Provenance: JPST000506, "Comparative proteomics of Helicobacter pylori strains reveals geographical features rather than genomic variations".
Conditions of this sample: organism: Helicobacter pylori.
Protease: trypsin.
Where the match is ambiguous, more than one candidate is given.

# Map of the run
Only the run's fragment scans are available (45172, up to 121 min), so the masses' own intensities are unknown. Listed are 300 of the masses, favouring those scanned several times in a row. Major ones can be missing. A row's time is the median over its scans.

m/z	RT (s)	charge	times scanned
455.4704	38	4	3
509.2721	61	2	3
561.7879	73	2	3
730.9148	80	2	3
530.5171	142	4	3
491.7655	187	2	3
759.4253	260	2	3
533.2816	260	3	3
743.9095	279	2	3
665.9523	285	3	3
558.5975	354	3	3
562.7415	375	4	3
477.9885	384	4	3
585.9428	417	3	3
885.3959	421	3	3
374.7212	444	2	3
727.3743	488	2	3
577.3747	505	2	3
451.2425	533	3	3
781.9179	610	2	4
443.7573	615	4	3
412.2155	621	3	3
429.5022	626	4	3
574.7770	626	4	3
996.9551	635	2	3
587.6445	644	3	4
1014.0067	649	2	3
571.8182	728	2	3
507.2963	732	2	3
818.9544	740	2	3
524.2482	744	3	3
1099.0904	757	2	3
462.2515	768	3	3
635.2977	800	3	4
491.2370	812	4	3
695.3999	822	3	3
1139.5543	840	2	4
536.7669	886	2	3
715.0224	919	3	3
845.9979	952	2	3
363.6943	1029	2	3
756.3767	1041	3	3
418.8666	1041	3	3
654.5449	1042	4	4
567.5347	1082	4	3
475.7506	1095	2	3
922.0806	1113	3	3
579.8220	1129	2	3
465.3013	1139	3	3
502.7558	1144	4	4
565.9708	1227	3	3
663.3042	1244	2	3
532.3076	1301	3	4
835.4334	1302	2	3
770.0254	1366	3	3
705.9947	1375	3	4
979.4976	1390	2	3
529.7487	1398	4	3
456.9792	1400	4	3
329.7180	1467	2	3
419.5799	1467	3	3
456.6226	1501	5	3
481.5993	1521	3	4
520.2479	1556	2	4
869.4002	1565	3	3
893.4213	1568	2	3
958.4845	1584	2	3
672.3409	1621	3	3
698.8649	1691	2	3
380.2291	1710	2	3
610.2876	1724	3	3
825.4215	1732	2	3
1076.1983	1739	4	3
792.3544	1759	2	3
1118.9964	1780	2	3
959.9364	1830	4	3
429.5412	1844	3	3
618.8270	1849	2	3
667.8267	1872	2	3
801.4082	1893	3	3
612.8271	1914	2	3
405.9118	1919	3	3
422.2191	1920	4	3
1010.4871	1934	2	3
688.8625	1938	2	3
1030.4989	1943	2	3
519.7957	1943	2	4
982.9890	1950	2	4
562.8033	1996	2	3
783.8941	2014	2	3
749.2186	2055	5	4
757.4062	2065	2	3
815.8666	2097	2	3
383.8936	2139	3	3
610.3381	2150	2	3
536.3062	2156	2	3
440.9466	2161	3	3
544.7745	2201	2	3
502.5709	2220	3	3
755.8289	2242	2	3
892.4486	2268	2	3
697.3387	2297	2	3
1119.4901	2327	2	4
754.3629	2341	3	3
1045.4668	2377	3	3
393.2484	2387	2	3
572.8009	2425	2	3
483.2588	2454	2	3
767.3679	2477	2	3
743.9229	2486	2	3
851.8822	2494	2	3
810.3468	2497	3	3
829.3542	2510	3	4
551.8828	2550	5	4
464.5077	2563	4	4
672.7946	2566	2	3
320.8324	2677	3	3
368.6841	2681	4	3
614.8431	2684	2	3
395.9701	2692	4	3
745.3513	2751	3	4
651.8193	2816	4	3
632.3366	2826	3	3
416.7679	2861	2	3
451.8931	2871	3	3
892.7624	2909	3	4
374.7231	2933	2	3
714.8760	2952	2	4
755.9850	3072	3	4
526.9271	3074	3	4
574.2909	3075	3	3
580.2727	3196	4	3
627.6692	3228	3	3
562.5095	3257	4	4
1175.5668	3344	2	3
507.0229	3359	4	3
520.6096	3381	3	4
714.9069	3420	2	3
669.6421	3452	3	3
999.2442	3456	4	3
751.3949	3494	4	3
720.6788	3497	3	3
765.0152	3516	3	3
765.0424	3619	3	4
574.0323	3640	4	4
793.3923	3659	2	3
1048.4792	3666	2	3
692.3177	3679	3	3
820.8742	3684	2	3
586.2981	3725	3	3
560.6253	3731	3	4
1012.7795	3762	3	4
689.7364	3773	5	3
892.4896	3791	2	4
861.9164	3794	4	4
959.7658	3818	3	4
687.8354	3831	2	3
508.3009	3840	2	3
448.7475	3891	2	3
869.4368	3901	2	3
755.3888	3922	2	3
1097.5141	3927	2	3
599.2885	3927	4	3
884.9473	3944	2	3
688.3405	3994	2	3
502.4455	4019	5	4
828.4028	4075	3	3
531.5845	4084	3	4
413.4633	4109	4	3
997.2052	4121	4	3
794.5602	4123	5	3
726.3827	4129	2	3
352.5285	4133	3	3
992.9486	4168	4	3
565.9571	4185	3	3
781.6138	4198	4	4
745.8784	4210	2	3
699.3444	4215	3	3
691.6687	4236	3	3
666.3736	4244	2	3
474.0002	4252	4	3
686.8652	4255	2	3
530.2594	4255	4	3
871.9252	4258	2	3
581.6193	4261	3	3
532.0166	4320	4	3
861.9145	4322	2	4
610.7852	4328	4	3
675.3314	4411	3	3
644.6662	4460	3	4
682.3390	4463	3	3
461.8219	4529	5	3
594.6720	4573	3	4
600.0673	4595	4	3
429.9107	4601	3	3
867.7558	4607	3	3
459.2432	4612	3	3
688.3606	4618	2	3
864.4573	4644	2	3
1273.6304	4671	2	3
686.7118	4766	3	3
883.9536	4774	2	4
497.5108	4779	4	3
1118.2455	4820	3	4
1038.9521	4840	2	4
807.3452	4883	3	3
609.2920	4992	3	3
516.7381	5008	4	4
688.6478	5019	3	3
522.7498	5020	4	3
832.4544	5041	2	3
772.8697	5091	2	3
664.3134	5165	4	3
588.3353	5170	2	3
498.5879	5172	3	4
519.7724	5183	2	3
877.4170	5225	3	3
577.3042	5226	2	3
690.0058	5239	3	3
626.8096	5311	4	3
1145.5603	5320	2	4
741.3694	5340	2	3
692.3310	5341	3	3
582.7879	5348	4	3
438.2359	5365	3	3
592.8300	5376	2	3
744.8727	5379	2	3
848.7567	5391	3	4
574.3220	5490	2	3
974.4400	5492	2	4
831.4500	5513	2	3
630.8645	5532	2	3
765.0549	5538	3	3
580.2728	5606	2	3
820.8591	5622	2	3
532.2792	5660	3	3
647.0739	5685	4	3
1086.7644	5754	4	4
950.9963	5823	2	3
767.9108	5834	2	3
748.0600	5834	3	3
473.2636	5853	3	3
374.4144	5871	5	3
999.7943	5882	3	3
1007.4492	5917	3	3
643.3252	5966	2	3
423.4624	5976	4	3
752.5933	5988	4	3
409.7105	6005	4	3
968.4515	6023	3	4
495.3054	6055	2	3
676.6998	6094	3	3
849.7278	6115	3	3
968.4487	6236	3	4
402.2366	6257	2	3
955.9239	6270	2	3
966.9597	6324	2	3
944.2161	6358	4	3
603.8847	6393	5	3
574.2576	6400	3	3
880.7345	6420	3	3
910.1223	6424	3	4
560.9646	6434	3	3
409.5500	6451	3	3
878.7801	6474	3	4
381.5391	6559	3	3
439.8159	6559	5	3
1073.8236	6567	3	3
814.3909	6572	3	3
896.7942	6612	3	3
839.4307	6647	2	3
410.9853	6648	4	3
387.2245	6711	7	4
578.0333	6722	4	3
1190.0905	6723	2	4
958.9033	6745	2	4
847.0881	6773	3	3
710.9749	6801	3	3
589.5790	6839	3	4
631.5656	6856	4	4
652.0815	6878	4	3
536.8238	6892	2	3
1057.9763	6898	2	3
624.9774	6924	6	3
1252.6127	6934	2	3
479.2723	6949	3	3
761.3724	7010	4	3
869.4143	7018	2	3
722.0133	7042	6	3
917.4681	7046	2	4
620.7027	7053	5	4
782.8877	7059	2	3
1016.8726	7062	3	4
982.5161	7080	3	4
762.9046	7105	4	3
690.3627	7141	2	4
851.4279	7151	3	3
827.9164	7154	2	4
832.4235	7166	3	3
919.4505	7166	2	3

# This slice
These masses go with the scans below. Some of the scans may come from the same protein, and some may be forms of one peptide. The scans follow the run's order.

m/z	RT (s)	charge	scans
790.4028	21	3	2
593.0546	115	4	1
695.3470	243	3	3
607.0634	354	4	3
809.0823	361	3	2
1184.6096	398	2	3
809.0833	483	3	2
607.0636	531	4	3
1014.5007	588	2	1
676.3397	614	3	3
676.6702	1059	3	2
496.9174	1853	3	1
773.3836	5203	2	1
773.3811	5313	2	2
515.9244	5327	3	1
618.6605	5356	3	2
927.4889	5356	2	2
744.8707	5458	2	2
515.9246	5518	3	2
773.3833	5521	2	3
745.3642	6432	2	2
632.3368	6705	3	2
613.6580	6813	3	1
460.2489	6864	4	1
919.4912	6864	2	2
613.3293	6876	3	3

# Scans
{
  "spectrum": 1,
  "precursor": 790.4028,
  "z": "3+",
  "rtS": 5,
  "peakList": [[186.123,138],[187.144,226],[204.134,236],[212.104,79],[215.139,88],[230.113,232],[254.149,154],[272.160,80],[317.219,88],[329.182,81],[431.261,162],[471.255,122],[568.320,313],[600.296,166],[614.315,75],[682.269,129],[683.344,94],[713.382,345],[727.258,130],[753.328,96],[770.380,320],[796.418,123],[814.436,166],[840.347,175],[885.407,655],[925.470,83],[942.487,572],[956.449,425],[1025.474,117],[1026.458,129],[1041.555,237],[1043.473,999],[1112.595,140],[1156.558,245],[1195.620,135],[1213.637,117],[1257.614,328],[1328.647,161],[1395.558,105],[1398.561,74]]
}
Sequence: VGGKEEITQVATISAN[+0.9840]SDHNIGK, 99%
Source protein: Chaperonin GroEL (groEL, P42383)
Fragment ions:
a3 186.123
internal IT-28 187.144
y2 204.134
internal TQ-18 212.104
internal IT 215.139
internal TQ 230.113
internal VAT-18 254.149
internal VAT 272.160
y3 317.219
internal TQV 329.182
y4 431.261
b5 471.255
y5 568.320
b6 600.296
y6 683.344
b7 713.382
y7 770.380
b8-18 796.418
b8 814.436
y8 885.407
b9-17 925.470
b9 942.487
y9 956.449
y10-18 1025.474
y10-17 1026.458
b10 1041.555
y10 1043.473
b11 1112.595
y11 1156.558
b12-18 1195.620
b12 1213.637
y12 1257.614
y13 1328.647

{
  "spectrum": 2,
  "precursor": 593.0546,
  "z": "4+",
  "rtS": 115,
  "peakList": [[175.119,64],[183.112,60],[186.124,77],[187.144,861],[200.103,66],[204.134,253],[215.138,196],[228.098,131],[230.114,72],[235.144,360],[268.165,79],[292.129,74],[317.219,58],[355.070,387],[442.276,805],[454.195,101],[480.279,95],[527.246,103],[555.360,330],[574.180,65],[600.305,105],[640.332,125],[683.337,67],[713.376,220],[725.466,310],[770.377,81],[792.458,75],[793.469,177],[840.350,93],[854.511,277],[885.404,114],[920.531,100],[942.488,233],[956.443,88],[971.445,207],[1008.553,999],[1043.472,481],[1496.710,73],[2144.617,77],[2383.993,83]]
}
Same neutral mass as scan 1, at another charge, but 2 min later. Shared peaks include that scan's b9, y2, y3, y6, y7, y8, y9 and y10.
Sequence: VGGKEEITQVATISAN[+0.9840]SDHNIGK, 85%
Source protein: Chaperonin GroEL (groEL, P42383)
Fragment ions:
a3 186.124
y2 204.134
y3 317.219
b6 600.305
y6 683.337
b7 713.376
y7 770.377
y8 885.404
b9 942.488
y9 956.443
y10 1043.472

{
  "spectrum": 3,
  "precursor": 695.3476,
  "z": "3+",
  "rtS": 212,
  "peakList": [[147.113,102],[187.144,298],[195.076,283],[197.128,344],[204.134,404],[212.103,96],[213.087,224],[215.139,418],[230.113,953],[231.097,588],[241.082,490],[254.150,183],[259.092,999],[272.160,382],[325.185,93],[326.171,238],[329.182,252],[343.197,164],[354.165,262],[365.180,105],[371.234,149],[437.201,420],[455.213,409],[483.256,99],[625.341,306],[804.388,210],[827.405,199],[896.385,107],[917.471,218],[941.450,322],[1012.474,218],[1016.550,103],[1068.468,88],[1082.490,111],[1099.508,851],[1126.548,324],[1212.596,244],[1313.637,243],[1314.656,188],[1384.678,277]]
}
Sequence: EEITQVATISANSDH[+57.0215]NIGK, 70%
Source protein: Chaperonin GroEL (groEL, P42383), if the peptide is right
Fragment ions:
y1 147.113
internal IT-28 187.144
internal IT-18 197.128
y2 204.134
internal TQ-18 212.103
internal IT 215.139
internal TQ 230.113
a2 231.097
b2-18 241.082
internal VAT-18 254.150
b2 259.092
internal VAT 272.160
internal ITQ-18 325.185
internal TQV 329.182
internal ITQ 343.197
b3-18 354.165
b4-18 455.213
y5 625.341
y7 827.405
y8 941.450
y9 1012.474
y10-17 1082.490
y10 1099.508
y11 1212.596
y12 1313.637
y13 1384.678

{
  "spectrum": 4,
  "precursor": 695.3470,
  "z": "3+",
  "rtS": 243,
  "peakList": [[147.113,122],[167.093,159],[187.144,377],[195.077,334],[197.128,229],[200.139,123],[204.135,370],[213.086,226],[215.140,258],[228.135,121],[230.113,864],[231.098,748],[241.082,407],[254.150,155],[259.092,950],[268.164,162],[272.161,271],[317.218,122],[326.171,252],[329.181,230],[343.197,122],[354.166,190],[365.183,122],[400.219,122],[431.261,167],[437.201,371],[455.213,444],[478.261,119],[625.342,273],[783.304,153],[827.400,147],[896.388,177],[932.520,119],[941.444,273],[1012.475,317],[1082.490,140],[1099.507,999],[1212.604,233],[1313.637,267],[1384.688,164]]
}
Compared with scan 1, this peptide measures about 285.17 Da lighter. Recurring here: scan 1's y2, y3 and y4.
Sequence: EEITQVATISANSDH[+57.0215]NIGK, 90%
Source protein: Chaperonin GroEL (groEL, P42383)
Fragment ions:
y1 147.113
internal IT-28 187.144
internal IT-18 197.128
internal QV-28 200.139
y2 204.135
internal IT 215.140
internal QV 228.135
internal TQ 230.113
a2 231.098
b2-18 241.082
internal VAT-18 254.150
b2 259.092
internal VAT 272.161
y3 317.218
internal TQV 329.181
internal ITQ 343.197
b3-18 354.166
internal TQVA 400.219
y4 431.261
b4-18 455.213
y5 625.342
y7 827.400
y8 941.444
y9 1012.475
y10-17 1082.490
y10 1099.507
y11 1212.604
y12 1313.637
y13 1384.688

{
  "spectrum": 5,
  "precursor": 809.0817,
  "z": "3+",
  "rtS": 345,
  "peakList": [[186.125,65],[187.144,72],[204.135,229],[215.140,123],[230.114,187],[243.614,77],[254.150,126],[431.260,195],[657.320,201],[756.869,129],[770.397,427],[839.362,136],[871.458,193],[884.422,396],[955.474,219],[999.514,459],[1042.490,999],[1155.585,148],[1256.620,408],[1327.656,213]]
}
Sequence: [+57.0215]-VGGKEEITQVATISANSDHNIGK, 75%
Source protein: Chaperonin GroEL (groEL, P42383), if the peptide is right
Fragment ions:
a2 186.125
internal IT-28 187.144
y2 204.135
internal IT 215.140
internal TQ 230.114
y4 431.260
b6 657.320
b7 770.397
b8 871.458
y8 884.422
y9 955.474
b9 999.514
y10 1042.490
y11 1155.585
y12 1256.620
y13 1327.656

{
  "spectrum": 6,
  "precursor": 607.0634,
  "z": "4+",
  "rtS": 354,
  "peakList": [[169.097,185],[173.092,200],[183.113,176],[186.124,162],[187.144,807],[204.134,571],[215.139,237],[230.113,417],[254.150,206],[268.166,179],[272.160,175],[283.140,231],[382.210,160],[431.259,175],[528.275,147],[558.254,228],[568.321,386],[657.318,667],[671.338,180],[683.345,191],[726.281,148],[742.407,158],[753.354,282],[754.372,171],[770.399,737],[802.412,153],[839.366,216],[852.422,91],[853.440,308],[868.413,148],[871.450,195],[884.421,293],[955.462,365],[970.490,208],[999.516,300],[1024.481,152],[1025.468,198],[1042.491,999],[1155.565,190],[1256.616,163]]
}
Relative to scan 1, the neutral mass is about 56.04 Da heavier. Recurring here: that scan's y2, y4, y5 and y6.
Sequence: [+57.0215]-VGGKEEITQVATISANSDHNIGK, 65%
Source protein: Chaperonin GroEL (groEL, P42383), if the peptide is right
Fragment ions:
internal AT 173.092
a2 186.124
internal IT-28 187.144
y2 204.134
internal IT 215.139
internal TQ 230.113
internal VAT-18 254.150
internal VAT 272.160
b4-17 382.210
y4 431.259
b5 528.275
y5 568.321
b6 657.318
y6 683.345
a7 742.407
y7-17 753.354
b7 770.399
b8-18 853.440
b8 871.450
y8 884.421
y9 955.462
b9 999.516
y10-18 1024.481
y10-17 1025.468
y10 1042.491
y11 1155.565
y12 1256.616

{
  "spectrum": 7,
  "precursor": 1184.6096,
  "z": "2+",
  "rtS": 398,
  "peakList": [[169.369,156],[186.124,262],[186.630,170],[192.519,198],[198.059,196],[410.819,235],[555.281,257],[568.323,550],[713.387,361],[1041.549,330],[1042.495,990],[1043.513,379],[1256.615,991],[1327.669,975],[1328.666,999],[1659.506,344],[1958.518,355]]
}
Against scan 1, the neutral mass is about 0.98 Da lighter. The peaks in common include that scan's b7, b10 and y5. Moved by the same mass: that scan's y10 to 1042.495, y12 to 1256.615, y13 to 1327.669.
Sequence: VGGKEEITQVATISANSDHNIGK, 60%
Source protein: Chaperonin GroEL (groEL, P42383), if the peptide is right
Fragment ions:
a3 186.124
y5 568.323
b7 713.387
b10 1041.549
y10 1042.495
y12 1256.615
y13 1327.669
y13 iso1 1328.666

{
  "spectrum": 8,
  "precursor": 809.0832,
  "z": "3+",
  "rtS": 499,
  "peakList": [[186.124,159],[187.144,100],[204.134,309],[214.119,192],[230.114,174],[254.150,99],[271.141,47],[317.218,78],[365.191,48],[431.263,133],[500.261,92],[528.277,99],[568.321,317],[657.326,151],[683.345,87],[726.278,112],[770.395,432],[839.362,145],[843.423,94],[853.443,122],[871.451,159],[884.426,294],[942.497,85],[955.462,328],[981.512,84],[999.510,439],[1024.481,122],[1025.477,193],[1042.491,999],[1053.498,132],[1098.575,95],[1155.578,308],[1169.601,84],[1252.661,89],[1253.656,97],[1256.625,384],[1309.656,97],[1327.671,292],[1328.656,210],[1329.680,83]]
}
Compared with scan 2, this peptide measures about 56.04 Da heavier. Shared peaks include that scan's y2, y3 and y6.
Sequence: [+57.0215]-VGGKEEITQVATISANSDHNIGK, 75%
Source protein: Chaperonin GroEL (groEL, P42383), if the peptide is right
Fragment ions:
a2 186.124
y2 204.134
b2 214.119
internal TQ 230.114
b3 271.141
y3 317.218
internal HNI 365.191
y4 431.263
b9^2 500.261
b5 528.277
y5 568.321
b6 657.326
y6 683.345
b7 770.395
b8-18 853.443
b8 871.451
y8 884.426
y9 955.462
b9-18 981.512
b9 999.510
y10-18 1024.481
y10-17 1025.477
y10 1042.491
b10 1098.575
y11 1155.578
b11 1169.601
b12-18 1252.661
b12-17 1253.656
y12 1256.625
y13-18 1309.656
y13 1327.671

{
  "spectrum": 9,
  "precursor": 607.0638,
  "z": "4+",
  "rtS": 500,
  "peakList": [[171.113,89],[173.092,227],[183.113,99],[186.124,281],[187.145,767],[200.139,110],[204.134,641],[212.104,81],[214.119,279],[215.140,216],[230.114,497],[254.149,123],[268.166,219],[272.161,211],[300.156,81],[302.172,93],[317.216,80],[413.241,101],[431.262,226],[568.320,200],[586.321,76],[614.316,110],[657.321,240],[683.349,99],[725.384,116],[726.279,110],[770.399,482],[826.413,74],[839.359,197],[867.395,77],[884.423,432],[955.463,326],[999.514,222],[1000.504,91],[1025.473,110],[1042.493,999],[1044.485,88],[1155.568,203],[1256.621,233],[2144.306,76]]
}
Compared with scan 2, this peptide measures about 56.04 Da heavier. Recurring here: scan 2's y2, y3 and y6.
Sequence: [+57.0215]-VGGKEEITQVATISANSDHNIGK, 65%
Source protein: Chaperonin GroEL (groEL, P42383), if the peptide is right
Fragment ions:
internal VA 171.113
internal AT 173.092
a2 186.124
internal IT-28 187.145
y2 204.134
internal TQ-18 212.104
b2 214.119
internal IT 215.140
internal TQ 230.114
internal VAT-18 254.149
internal VAT 272.161
internal TIS 302.172
y3 317.216
y4 431.262
y5 568.320
b6 657.321
y6 683.349
b7 770.399
y8-17 867.395
y8 884.423
y9 955.463
b9 999.514
y10-17 1025.473
y10 1042.493
y11 1155.568
y12 1256.621

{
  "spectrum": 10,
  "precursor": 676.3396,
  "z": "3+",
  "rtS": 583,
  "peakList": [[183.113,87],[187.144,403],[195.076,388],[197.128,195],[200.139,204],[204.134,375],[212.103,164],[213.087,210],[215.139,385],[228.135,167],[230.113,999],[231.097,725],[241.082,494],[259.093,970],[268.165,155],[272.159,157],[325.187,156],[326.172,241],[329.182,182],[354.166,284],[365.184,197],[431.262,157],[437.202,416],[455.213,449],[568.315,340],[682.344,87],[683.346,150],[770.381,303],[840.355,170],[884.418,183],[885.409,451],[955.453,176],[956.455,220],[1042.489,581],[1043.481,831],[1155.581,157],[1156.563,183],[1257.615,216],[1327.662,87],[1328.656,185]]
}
Against scan 4, the neutral mass is about 57.02 Da lighter. The peaks in common include that scan's b2, y2 and y4. Moved by the same mass: that scan's y5 to 568.315, y7 to 770.381, y8 to 884.418, y9 to 955.453, y10 to 1042.489.
Sequence: EEITQVATISANSDHNIGK, 99%
Source protein: Chaperonin GroEL (groEL, P42383)
Fragment ions:
internal IT-28 187.144
internal IT-18 197.128
internal QV-28 200.139
y2 204.134
internal TQ-18 212.103
internal IT 215.139
internal QV 228.135
internal TQ 230.113
a2 231.097
b2-18 241.082
b2 259.093
internal VAT 272.159
internal TQV 329.182
b3-18 354.166
y4 431.262
b4-18 455.213
y5 568.315
b6-18 682.344
y6 683.346
y7 770.381
y8 884.418
y9 955.453
y10 1042.489
y11 1155.581
b12 1257.615
y13 1327.662

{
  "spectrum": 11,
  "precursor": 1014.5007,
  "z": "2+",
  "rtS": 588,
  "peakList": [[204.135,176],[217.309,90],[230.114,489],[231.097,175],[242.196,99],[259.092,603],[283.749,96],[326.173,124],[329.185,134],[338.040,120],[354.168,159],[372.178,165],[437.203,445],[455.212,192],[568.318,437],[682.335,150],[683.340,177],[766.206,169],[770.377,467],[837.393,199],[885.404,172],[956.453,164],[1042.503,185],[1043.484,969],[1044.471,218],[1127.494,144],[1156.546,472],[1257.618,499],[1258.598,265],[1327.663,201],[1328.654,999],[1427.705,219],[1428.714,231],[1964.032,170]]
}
Compared with scan 10, this peptide measures about 0.99 Da heavier. Recurring here: scan 10's b2, y2, y5, y6 and y7. Shifted by that mass: that scan's b12 to 1258.598, y8 to 885.404, y9 to 956.453, y10 to 1043.484, y11 to 1156.546.
Sequence: EEITQVATISAN[+0.9840]SDHNIGK, 99%
Source protein: Chaperonin GroEL (groEL, P42383)
Fragment ions:
y2 204.135
internal TQ 230.114
a2 231.097
b2 259.092
b3-18 354.168
b3 372.178
b4-18 455.212
y5 568.318
b6-18 682.335
y6 683.340
y7 770.377
y8 885.404
y9 956.453
y10 1043.484
y11 1156.546
y12 1257.618
b12 1258.598
b13-18 1327.663
y13 1328.654
y14 1427.705
y14 iso1 1428.714

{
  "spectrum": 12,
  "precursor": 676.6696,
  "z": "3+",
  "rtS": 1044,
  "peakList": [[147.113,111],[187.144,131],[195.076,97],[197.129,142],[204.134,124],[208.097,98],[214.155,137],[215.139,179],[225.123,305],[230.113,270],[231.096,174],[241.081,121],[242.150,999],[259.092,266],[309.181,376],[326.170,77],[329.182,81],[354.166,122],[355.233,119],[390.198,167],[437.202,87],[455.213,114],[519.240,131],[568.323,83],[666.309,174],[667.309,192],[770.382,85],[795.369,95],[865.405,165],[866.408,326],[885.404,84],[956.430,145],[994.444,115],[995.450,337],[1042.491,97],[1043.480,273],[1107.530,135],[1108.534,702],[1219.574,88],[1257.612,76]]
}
Same neutral mass as scan 11, in a different charge state, but 8 min later. The peaks in common include that scan's b2, y2, y5, y7, y8, y10 and y12.
Sequence: EEITQVATISAN[+0.9840]SDHNIGK, 98%
Source protein: Chaperonin GroEL (groEL, P42383)
Fragment ions:
y1 147.113
y2 204.134
a2 231.096
b2-18 241.081
b2 259.092
internal TQV 329.182
b3-18 354.166
b4-18 455.213
y5 568.323
y6-17 666.309
y7 770.382
y8 885.404
y9 956.430
y10 1043.480
y12 1257.612

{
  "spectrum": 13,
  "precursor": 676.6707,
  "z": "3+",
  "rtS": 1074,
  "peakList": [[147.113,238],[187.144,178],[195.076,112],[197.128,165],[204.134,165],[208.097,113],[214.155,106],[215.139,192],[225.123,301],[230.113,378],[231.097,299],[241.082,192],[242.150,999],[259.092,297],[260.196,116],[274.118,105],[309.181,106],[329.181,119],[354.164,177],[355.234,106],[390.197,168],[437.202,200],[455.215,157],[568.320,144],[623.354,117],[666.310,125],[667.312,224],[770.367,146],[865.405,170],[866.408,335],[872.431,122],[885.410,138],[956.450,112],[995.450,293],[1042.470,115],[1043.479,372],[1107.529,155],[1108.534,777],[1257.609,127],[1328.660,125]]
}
Same precursor as scan 12. The peaks in common include scan 12's y1, y2, y5, y7, y8, y9, y10 and y12.
Sequence: EEITQVATISAN[+0.9840]SDHNIGK, 98%
Source protein: Chaperonin GroEL (groEL, P42383)
Fragment ions:
y1 147.113
y2 204.134
a2 231.097
b2-18 241.082
b2 259.092
internal TQV 329.181
b3-18 354.164
b4-18 455.215
y5 568.320
y6-17 666.310
y7 770.367
b8 872.431
y8 885.410
y9 956.450
y10 1043.479
y12 1257.609
y13 1328.660

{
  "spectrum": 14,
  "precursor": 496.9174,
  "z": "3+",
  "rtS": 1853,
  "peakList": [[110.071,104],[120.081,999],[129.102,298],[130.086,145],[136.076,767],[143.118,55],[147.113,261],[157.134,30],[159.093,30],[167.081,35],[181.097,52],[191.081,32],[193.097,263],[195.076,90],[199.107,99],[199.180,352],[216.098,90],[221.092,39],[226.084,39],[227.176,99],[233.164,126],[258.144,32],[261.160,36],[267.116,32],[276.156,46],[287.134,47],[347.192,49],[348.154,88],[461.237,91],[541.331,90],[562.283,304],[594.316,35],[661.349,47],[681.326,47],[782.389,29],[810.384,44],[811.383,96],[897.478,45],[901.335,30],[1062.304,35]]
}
Sequence: GYLSPYFVTNAEK, 99%
Source protein: Chaperonin GroEL (groEL, P42383)
Fragment ions:
Imm-F 120.081
y1-18 129.102
y1-17 130.086
Imm-Y 136.076
y1 147.113
a2 193.097
internal TN 216.098
b2 221.092
y2-18 258.144
y2 276.156
internal TNA 287.134
y3 347.192
internal SPY 348.154
y4 461.237
y5 562.283
y6 661.349
b6 681.326
b7-18 810.384

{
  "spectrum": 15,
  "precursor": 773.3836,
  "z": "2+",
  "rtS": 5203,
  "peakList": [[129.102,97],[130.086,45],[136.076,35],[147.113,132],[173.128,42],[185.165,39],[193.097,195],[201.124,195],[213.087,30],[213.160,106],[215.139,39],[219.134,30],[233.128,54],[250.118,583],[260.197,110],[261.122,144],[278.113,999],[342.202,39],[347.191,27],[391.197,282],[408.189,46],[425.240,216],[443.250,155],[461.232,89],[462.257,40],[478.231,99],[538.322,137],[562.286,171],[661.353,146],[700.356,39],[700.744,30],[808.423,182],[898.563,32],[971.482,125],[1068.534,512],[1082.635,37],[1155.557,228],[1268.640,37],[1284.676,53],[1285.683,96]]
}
Compared with scan 14, this peptide measures about 57.02 Da heavier. Shared peaks include that scan's y1, y3, y4, y5 and y6. Shifted by that mass: that scan's b2 to 278.113.
Sequence: [+57.0215]-GYLSPYFVTNAEK, 70%
Source protein: Chaperonin GroEL (groEL, P42383), if the peptide is right
Fragment ions:
y1-18 129.102
y1-17 130.086
Imm-Y 136.076
y1 147.113
internal LS-28 173.128
internal LS 201.124
internal PY-28 233.128
a2 250.118
internal PY 261.122
b2 278.113
y3 347.191
b3 391.197
internal PYF 408.189
y4 461.232
b4 478.231
y5 562.286
y6 661.353
y7 808.423
y8 971.482
y9 1068.534
y10 1155.557
y11 1268.640

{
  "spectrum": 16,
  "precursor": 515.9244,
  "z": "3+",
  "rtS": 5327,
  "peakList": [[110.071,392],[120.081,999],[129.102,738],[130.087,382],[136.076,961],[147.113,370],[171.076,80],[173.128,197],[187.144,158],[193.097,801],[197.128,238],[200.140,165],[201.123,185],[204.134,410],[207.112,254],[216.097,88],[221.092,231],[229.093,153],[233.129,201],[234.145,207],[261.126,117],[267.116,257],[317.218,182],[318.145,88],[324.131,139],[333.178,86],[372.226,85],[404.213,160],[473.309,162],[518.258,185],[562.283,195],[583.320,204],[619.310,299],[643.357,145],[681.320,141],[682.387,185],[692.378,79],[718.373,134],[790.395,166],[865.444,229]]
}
Against scan 14, the neutral mass is about 57.02 Da heavier. The peaks in common include scan 14's b2, b6 and y1. Shifted by that mass: scan 14's y2 to 333.178, y3 to 404.213, y5 to 619.310, y6 to 718.373.
Sequence: GYLSPYFVTNAE[+57.0215]K, 75%
Source protein: Chaperonin GroEL (groEL, P42383), if the peptide is right
Fragment ions:
Imm-F 120.081
y1-18 129.102
y1-17 130.087
Imm-Y 136.076
y1 147.113
internal LS-28 173.128
a2 193.097
internal LS 201.123
internal TN 216.097
b2 221.092
internal PY-28 233.129
internal PY 261.126
y2 333.178
y3 404.213
b5 518.258
y5 619.310
b6 681.320
y6 718.373
y7 865.444

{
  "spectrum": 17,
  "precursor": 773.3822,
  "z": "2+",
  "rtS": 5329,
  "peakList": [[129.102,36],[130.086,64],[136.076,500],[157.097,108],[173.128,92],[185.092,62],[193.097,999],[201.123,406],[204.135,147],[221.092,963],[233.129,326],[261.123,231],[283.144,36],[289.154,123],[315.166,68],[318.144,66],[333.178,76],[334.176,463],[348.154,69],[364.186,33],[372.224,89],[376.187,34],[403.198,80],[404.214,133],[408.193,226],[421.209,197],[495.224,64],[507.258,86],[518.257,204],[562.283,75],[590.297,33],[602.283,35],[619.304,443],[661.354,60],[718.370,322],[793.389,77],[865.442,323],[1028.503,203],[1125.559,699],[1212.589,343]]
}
Compared with scan 14, the neutral mass is about 57.02 Da heavier. The peaks in common include that scan's b2. Shifted by that mass: scan 14's y2 to 333.178, y3 to 404.214, y5 to 619.304, y6 to 718.370.
Sequence: GYLSPYFVTNAE[+57.0215]K, 70%
Source protein: Chaperonin GroEL (groEL, P42383), if the peptide is right
Fragment ions:
y1-18 129.102
y1-17 130.086
Imm-Y 136.076
internal SP-28 157.097
internal LS-28 173.128
internal SP 185.092
a2 193.097
internal LS 201.123
b2 221.092
internal PY-28 233.129
internal PY 261.123
y2-18 315.166
y2 333.178
b3 334.176
internal SPY 348.154
internal YLS 364.186
b4-18 403.198
y3 404.214
internal PYF 408.193
b4 421.209
internal SPYF 495.224
internal PYFV 507.258
b5 518.257
y5-17 602.283
y5 619.304
y6 718.370
y7 865.442
b9 1028.503
y9 1125.559
y10 1212.589

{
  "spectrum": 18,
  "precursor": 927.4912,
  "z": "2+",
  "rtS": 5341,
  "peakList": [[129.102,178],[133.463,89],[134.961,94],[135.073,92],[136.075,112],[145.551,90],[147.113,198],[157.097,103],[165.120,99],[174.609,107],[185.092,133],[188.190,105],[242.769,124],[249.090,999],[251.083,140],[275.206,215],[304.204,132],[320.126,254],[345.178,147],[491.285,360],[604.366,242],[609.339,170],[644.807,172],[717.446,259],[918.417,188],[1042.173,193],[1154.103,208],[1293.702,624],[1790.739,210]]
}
Sequence: M[+15.9949]TAQLDNAYILLTDKK, 99%
Source protein: Chaperonin GroEL (groEL, P42383)
Fragment ions:
y1-18 129.102
Imm-Y 136.075
y1 147.113
b2-64 185.092
b2 249.090
y2 275.206
b3 320.126
internal TDK 345.178
y4 491.285
y5 604.366
y6 717.446
y11 1293.702

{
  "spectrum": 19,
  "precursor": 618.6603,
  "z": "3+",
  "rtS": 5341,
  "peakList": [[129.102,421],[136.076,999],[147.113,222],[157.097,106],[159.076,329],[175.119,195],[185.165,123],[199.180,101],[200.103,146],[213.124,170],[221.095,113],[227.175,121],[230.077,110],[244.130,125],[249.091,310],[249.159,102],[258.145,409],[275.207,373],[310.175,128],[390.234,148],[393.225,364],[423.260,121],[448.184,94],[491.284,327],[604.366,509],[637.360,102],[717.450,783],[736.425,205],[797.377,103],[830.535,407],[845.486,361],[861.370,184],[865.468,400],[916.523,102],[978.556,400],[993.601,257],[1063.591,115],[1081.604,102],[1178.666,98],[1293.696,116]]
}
Same neutral mass as scan 18, in a different charge state and at about the same time. The peaks in common include that scan's b2, y1, y2, y4, y5, y6 and y11.
Sequence: M[+15.9949]TAQLDNAYILLTDKK, 99%
Source protein: Chaperonin GroEL (groEL, P42383)
Fragment ions:
y1-18 129.102
Imm-Y 136.076
y1 147.113
internal IL-28 199.180
internal AQ 200.103
a2 221.095
internal IL 227.175
internal DN 230.077
internal DK 244.130
b2 249.091
y2 275.207
y3 390.234
b4 448.184
y4 491.284
y5 604.366
y6 717.450
b8-64 797.377
y7 830.535
b8 861.370
y8 993.601
y10 1178.666
y11 1293.696
Likely co-fragmented peptide: TGVIEVDVLYK (2+), giving b2 159.076, b3 258.145, y2 310.175, y3 423.260, y5 637.360, y6 736.425, y7 865.468, y8 978.556

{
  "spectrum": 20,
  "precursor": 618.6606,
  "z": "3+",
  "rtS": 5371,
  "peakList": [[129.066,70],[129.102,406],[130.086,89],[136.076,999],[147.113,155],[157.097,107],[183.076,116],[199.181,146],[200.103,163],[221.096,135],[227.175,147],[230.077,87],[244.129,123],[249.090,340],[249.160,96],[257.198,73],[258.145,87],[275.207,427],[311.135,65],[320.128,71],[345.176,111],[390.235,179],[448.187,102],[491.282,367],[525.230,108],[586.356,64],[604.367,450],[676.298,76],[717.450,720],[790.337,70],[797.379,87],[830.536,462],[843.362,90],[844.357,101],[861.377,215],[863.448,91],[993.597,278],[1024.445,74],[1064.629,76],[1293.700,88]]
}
The same precursor as scan 19. Shared peaks include that scan's y2, y3, y4, y5, y6, y7, y8 and y11.
Sequence: M[+15.9949]TAQLDNAYILLTDKK, 99%
Source protein: Chaperonin GroEL (groEL, P42383)
Fragment ions:
y1-18 129.102
y1-17 130.086
Imm-Y 136.076
y1 147.113
internal IL-28 199.181
internal AQ 200.103
a2 221.096
internal IL 227.175
internal DN 230.077
internal DK 244.129
b2 249.090
y2-18 257.198
y2 275.207
b3 320.128
internal TDK 345.176
y3 390.235
b4 448.187
y4 491.282
y5-18 586.356
y5 604.367
b6 676.298
y6 717.450
b7 790.337
b8-64 797.379
y7 830.536
b8-18 843.362
b8-17 844.357
b8 861.377
y8 993.597
b9 1024.445
y9 1064.629
y11 1293.700

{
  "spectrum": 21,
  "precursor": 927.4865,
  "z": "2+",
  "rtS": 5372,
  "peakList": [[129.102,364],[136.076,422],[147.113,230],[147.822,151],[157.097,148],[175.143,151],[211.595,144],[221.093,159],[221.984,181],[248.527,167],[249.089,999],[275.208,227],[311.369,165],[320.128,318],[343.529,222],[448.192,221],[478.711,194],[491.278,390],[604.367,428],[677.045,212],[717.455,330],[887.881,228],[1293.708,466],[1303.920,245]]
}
Same neutral mass as scan 19, in a different charge state. Shared peaks include that scan's b2, b4, y1, y2, y4, y5, y6 and y11.
Sequence: M[+15.9949]TAQLDNAYILLTDKK, 99%
Source protein: Chaperonin GroEL (groEL, P42383)
Fragment ions:
y1-18 129.102
Imm-Y 136.076
y1 147.113
a2 221.093
b2 249.089
y2 275.208
b3 320.128
b4 448.192
y4 491.278
y5 604.367
y6 717.455
y11 1293.708

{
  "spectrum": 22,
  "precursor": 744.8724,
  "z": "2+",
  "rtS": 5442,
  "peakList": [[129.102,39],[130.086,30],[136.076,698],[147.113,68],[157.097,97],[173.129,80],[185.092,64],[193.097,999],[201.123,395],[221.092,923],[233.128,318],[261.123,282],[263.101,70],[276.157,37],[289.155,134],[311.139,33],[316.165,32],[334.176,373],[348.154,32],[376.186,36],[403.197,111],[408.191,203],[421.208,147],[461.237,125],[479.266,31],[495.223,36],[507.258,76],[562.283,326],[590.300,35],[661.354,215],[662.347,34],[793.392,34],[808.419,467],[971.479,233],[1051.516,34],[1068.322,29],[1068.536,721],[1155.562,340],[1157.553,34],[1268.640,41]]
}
Same neutral mass as scan 14, in a different charge state, but 60 min later. Recurring here: that scan's b2, y1, y2, y4, y5 and y6.
Sequence: GYLSPYFVTNAEK, 99%
Source protein: Chaperonin GroEL (groEL, P42383)
Fragment ions:
y1-18 129.102
y1-17 130.086
Imm-Y 136.076
y1 147.113
internal SP-28 157.097
internal LS-28 173.129
internal SP 185.092
a2 193.097
internal LS 201.123
b2 221.092
internal PY-28 233.128
internal PY 261.123
y2 276.157
internal YF 311.139
b3-18 316.165
b3 334.176
internal SPY 348.154
b4-18 403.197
internal PYF 408.191
b4 421.208
y4 461.237
internal SPYF 495.223
internal PYFV 507.258
y5 562.283
y6 661.354
y7 808.419
y8 971.479
y9-17 1051.516
y9 1068.536
y10 1155.562
y11 1268.640

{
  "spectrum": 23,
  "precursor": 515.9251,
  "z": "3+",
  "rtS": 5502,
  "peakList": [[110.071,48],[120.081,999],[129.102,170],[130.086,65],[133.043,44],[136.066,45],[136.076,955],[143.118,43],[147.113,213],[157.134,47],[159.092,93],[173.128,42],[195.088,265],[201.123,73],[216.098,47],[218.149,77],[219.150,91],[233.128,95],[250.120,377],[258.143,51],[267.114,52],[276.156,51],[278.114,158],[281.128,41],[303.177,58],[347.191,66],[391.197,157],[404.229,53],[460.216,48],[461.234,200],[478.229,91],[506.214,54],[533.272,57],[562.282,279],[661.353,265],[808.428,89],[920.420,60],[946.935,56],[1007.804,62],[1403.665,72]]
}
Against scan 14, this peptide measures about 57.02 Da heavier. Recurring here: scan 14's y1, y2, y3, y4, y5 and y6. Shifted by that mass: that scan's b2 to 278.114.
Sequence: [+57.0215]-GYLSPYFVTNAEK, 70%
Source protein: Chaperonin GroEL (groEL, P42383), if the peptide is right
Fragment ions:
Imm-F 120.081
y1-18 129.102
y1-17 130.086
Imm-Y 136.076
y1 147.113
internal LS-28 173.128
internal LS 201.123
internal TN 216.098
a2 250.120
y2-18 258.143
y2 276.156
b2 278.114
y3 347.191
b3 391.197
b4-18 460.216
y4 461.234
b4 478.229
y5 562.282
y6 661.353
y7 808.428

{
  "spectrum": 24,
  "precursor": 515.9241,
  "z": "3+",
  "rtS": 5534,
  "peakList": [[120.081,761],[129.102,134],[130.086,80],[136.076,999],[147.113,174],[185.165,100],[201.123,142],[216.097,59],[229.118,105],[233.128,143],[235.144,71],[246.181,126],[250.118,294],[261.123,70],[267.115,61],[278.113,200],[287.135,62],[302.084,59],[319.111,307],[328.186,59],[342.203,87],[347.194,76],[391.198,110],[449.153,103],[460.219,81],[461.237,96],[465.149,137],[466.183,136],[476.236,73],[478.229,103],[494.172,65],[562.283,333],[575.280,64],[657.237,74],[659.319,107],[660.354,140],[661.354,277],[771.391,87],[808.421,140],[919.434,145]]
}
Compared with scan 14, this peptide measures about 57.02 Da heavier. The peaks in common include scan 14's y1, y3, y4, y5 and y6. Shifted by that mass: that scan's b2 to 278.113.
Sequence: [+57.0215]-GYLSPYFVTNAEK, 70%
Source protein: Chaperonin GroEL (groEL, P42383), if the peptide is right
Fragment ions:
Imm-F 120.081
y1-18 129.102
y1-17 130.086
Imm-Y 136.076
y1 147.113
internal LS 201.123
internal TN 216.097
internal PY-28 233.128
a2 250.118
internal PY 261.123
b2 278.113
internal TNA 287.135
y3 347.194
b3 391.198
b4-18 460.219
y4 461.237
b4 478.229
y5 562.283
b5 575.280
y6 661.354
y7 808.421

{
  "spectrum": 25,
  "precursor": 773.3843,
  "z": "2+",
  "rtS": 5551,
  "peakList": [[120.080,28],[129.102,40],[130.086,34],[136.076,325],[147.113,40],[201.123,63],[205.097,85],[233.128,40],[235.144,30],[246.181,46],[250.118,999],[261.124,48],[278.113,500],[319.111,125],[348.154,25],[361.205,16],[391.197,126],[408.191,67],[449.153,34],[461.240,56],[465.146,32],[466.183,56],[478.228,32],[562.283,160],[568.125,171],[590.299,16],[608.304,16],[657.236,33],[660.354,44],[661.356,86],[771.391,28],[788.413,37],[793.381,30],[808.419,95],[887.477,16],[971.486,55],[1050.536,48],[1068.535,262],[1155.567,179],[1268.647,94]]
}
Against scan 14, the neutral mass is about 57.02 Da heavier. The peaks in common include scan 14's y1, y4, y5 and y6. Moved by the same mass: scan 14's b2 to 278.113.
Sequence: [+57.0215]-GYLSPYFVTNAEK, 70%
Source protein: Chaperonin GroEL (groEL, P42383), if the peptide is right
Fragment ions:
Imm-F 120.080
y1-18 129.102
y1-17 130.086
Imm-Y 136.076
y1 147.113
internal LS 201.123
internal PY-28 233.128
a2 250.118
internal PY 261.124
b2 278.113
internal SPY 348.154
b3 391.197
internal PYF 408.191
y4 461.240
b4 478.228
y5 562.283
internal PYFVT 608.304
y6 661.356
y7 808.419
y8 971.486
y9 1068.535
y10 1155.567
y11 1268.647

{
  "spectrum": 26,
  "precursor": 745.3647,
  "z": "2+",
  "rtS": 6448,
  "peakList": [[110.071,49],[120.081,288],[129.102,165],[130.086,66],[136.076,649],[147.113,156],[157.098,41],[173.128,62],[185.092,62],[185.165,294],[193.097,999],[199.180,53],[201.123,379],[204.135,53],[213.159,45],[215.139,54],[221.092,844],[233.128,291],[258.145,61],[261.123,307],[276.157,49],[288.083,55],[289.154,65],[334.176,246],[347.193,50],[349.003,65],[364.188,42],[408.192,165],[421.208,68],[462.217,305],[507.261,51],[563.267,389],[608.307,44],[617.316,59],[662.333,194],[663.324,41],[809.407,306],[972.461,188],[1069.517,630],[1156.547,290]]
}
Relative to scan 14, this peptide measures about 0.98 Da heavier. The peaks in common include scan 14's b2, y1, y2 and y3. Shifted by that mass: that scan's y4 to 462.217, y5 to 563.267, y6 to 662.333.
Sequence: GYLSPYFVTN[+0.9840]AEK, 99%
Source protein: Chaperonin GroEL (groEL, P42383)
Fragment ions:
Imm-F 120.081
y1-18 129.102
y1-17 130.086
Imm-Y 136.076
y1 147.113
internal SP-28 157.098
internal LS-28 173.128
internal SP 185.092
a2 193.097
internal LS 201.123
b2 221.092
internal PY-28 233.128
y2-18 258.145
internal PY 261.123
y2 276.157
b3 334.176
y3 347.193
internal YLS 364.188
internal PYF 408.192
b4 421.208
y4 462.217
internal PYFV 507.261
y5 563.267
internal PYFVT 608.307
y6 662.333
b6-18 663.324
y7 809.407
y8 972.461
y9 1069.517
y10 1156.547

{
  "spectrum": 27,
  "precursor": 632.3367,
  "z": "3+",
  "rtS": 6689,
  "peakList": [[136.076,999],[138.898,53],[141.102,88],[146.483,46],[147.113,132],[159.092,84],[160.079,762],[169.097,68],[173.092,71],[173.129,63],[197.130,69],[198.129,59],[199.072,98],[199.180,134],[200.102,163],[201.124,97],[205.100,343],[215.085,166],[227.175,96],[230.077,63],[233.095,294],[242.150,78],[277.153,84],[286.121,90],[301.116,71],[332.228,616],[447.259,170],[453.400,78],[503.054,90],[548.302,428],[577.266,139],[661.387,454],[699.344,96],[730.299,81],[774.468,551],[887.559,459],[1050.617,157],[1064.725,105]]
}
Sequence: MTAQLDNAYILLTDK[+57.0215]K, 70%
Source protein: Chaperonin GroEL (groEL, P42383), if the peptide is right
Fragment ions:
Imm-Y 136.076
y1 147.113
internal TA 173.092
internal IL-28 199.180
internal AQ 200.102
a2 205.100
b2-18 215.085
internal IL 227.175
internal DN 230.077
b2 233.095
internal QL 242.150
internal YI 277.153
b3-18 286.121
internal DNA 301.116
y2 332.228
y3 447.259
y4 548.302
y5 661.387
y6 774.468
y7 887.559
y8 1050.617

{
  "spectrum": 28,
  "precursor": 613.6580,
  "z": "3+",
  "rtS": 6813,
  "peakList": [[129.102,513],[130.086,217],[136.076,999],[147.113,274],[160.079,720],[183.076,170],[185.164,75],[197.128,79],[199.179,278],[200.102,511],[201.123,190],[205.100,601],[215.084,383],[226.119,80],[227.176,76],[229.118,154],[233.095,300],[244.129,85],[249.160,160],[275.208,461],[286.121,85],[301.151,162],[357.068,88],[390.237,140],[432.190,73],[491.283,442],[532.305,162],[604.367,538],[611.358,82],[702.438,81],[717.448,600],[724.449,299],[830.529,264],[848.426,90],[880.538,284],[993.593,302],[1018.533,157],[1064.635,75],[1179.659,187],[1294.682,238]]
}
Compared with scan 21, this peptide measures about 15.01 Da lighter. The peaks in common include scan 21's y1, y2, y4, y5 and y6.
Sequence: MTAQLDN[+0.9840]AYILLTDKK, 99%
Source protein: Chaperonin GroEL (groEL, P42383)
Fragment ions:
y1-18 129.102
y1-17 130.086
Imm-Y 136.076
y1 147.113
internal IL-28 199.179
internal AQ 200.102
internal LD-28 201.123
a2 205.100
b2-18 215.084
internal IL 227.176
internal LD 229.118
b2 233.095
internal DK 244.129
y2 275.208
b3-18 286.121
internal TAQ 301.151
y3 390.237
b4 432.190
y4 491.283
y5 604.367
y6 717.448
y7 830.529
y8 993.593
y9 1064.635
y10 1179.659
y11 1294.682

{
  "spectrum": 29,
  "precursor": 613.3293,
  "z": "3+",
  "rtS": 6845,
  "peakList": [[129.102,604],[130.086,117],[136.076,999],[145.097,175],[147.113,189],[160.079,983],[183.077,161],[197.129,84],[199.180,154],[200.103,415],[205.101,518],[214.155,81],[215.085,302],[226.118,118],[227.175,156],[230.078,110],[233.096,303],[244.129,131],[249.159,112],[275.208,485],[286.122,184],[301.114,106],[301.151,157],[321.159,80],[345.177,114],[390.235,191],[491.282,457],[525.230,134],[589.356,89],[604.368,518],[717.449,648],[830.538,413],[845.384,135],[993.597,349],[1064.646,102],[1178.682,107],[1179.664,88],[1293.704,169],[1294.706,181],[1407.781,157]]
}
Against scan 28, the neutral mass is about 0.99 Da lighter. The peaks in common include that scan's y2, y3, y4, y5, y6, y7, y8 and y9. Shifted by that mass: that scan's y10 to 1178.682, y11 to 1293.704.
Sequence: MTAQLDNAYILLTDKK, 99%
Source protein: Chaperonin GroEL (groEL, P42383)
Fragment ions:
y1-18 129.102
y1-17 130.086
Imm-Y 136.076
y1 147.113
internal IL-28 199.180
internal AQ 200.103
a2 205.101
b2-18 215.085
internal IL 227.175
internal DN 230.078
b2 233.096
internal DK 244.129
y2 275.208
b3-18 286.122
internal DNA 301.114
internal TAQ 301.151
internal TDK 345.177
y3 390.235
y4 491.282
y5 604.368
y6 717.449
y7 830.538
b8 845.384
y8 993.597
y9 1064.646
y10 1178.682
y11 1293.704
y11 iso1 1294.706

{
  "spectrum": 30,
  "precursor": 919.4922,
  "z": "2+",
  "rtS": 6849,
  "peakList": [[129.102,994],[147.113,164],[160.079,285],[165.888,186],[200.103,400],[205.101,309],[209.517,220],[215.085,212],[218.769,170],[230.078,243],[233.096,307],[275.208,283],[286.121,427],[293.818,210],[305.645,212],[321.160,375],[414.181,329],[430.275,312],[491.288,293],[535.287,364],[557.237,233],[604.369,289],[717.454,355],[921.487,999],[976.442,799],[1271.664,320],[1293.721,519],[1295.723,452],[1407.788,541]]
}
Same neutral mass as scan 29, in a different charge state and at about the same time. Recurring here: that scan's b2, y1, y2, y4, y5, y6 and y11.
Sequence: MTAQLDNAYILLTDKK, 90%
Source protein: Chaperonin GroEL (groEL, P42383)
Fragment ions:
y1-18 129.102
y1 147.113
a2 205.101
b2-18 215.085
b2 233.096
y2 275.208
b3-18 286.121
b4-18 414.181
y4 491.288
y5 604.369
y6 717.454
y11 1293.721

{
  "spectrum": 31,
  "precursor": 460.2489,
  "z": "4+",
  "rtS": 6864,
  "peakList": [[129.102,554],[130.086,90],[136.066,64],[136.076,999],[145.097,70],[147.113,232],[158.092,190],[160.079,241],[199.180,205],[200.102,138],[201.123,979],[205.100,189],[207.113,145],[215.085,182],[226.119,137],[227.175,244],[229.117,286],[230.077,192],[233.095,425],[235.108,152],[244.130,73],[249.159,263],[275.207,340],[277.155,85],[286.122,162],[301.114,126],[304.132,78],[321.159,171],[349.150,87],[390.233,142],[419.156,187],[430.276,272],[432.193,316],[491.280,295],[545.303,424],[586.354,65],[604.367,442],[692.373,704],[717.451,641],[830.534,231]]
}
The same neutral mass as scan 29, in a different charge state and at about the same time. Recurring here: scan 29's b2, y1, y2, y3, y4, y5, y6 and y7.
Sequence: MTAQLDNAYILLTDKK, 99%
Source protein: Chaperonin GroEL (groEL, P42383)
Fragment ions:
y1-18 129.102
y1-17 130.086
Imm-Y 136.076
y1 147.113
internal IL-28 199.180
internal AQ 200.102
internal LD-28 201.123
a2 205.100
internal AY-28 207.113
b2-18 215.085
internal IL 227.175
internal LD 229.117
internal DN 230.077
b2 233.095
internal AY 235.108
internal DK 244.130
internal YI-28 249.159
y2 275.207
internal YI 277.155
b3-18 286.122
internal DNA 301.114
b3 304.132
internal NAY 349.150
y3 390.233
b4 432.193
y4 491.280
y5-18 586.354
y5 604.367
y6 717.451
y7 830.534

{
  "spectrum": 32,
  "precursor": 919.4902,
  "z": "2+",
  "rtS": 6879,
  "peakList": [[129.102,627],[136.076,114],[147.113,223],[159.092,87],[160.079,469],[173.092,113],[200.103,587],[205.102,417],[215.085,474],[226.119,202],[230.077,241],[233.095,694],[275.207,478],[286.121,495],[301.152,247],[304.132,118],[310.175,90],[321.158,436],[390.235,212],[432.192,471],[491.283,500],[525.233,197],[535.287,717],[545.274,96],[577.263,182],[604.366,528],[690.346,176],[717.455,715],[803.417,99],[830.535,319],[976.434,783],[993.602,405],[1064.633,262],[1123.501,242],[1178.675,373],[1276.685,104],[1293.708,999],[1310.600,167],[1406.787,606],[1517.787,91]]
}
The same neutral mass as scan 29, in a different charge state. The peaks in common include scan 29's y4, y5, y6, y7, y8, y9, y10 and y11.
Sequence: MTAQLDNAYILLTDKK, 99%
Source protein: Chaperonin GroEL (groEL, P42383)
Fragment ions:
y1-18 129.102
Imm-Y 136.076
y1 147.113
internal TA 173.092
internal AQ 200.103
a2 205.102
b2-18 215.085
b2 233.095
y2 275.207
b3-18 286.121
internal TAQ 301.152
b3 304.132
y3 390.235
b4 432.192
y4 491.283
b5 545.274
y5 604.366
y6 717.455
y7 830.535
y8 993.602
y9 1064.633
y10 1178.675
y11-17 1276.685
y11 1293.708
y12 1406.787
Likely co-fragmented peptide: GGDIGEWFPDNDPQYK (2+), giving b3 230.077, y2 310.175, y4 535.287, y8 976.434, y9 1123.501

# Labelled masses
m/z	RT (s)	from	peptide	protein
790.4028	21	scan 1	VGGKEEITQVATISAN[+0.9840]SDHNIGK	groEL
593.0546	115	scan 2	VGGKEEITQVATISAN[+0.9840]SDHNIGK	groEL
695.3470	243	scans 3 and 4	EEITQVATISANSDH[+57.0215]NIGK	groEL
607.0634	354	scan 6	[+57.0215]-VGGKEEITQVATISANSDHNIGK (uncertain)	groEL, if the peptide is right
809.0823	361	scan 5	[+57.0215]-VGGKEEITQVATISANSDHNIGK (uncertain)	groEL, if the peptide is right
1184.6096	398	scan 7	VGGKEEITQVATISANSDHNIGK (uncertain)	groEL, if the peptide is right
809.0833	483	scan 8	[+57.0215]-VGGKEEITQVATISANSDHNIGK (uncertain)	groEL, if the peptide is right
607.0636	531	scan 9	[+57.0215]-VGGKEEITQVATISANSDHNIGK (uncertain)	groEL, if the peptide is right
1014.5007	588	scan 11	EEITQVATISAN[+0.9840]SDHNIGK	groEL
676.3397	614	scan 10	EEITQVATISANSDHNIGK	groEL
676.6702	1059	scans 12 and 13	EEITQVATISAN[+0.9840]SDHNIGK	groEL
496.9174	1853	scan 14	GYLSPYFVTNAEK	groEL
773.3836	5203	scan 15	[+57.0215]-GYLSPYFVTNAEK (uncertain)	groEL, if the peptide is right
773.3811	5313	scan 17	GYLSPYFVTNAE[+57.0215]K (uncertain)	groEL, if the peptide is right
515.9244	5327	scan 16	GYLSPYFVTNAE[+57.0215]K (uncertain)	groEL, if the peptide is right
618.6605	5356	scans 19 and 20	M[+15.9949]TAQLDNAYILLTDKK	groEL
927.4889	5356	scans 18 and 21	M[+15.9949]TAQLDNAYILLTDKK	groEL
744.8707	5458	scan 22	GYLSPYFVTNAEK	groEL
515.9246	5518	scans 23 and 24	[+57.0215]-GYLSPYFVTNAEK (uncertain)	groEL, if the peptide is right
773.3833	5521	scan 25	[+57.0215]-GYLSPYFVTNAEK (uncertain)	groEL, if the peptide is right
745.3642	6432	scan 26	GYLSPYFVTN[+0.9840]AEK	groEL
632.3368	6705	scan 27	MTAQLDNAYILLTDK[+57.0215]K (uncertain)	groEL, if the peptide is right
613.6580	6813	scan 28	MTAQLDN[+0.9840]AYILLTDKK	groEL
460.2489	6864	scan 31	MTAQLDNAYILLTDKK	groEL
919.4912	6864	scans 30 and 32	MTAQLDNAYILLTDKK	groEL
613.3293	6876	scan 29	MTAQLDNAYILLTDKK	groEL

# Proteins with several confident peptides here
- Scans 1, 2, 4, 10, 11, 12, 13, 14, 18, 19, 20, 21, 22, 26, 28, 29, 30, 31 and 32: 4 peptides of Chaperonin GroEL (groEL, P42383). These scans cover residues 137-159 and 197-225 of its 546 residues. Scans 3, 5, 6, 7, 8, 9, 15, 16, 17, 23, 24, 25 and 27 may belong here too.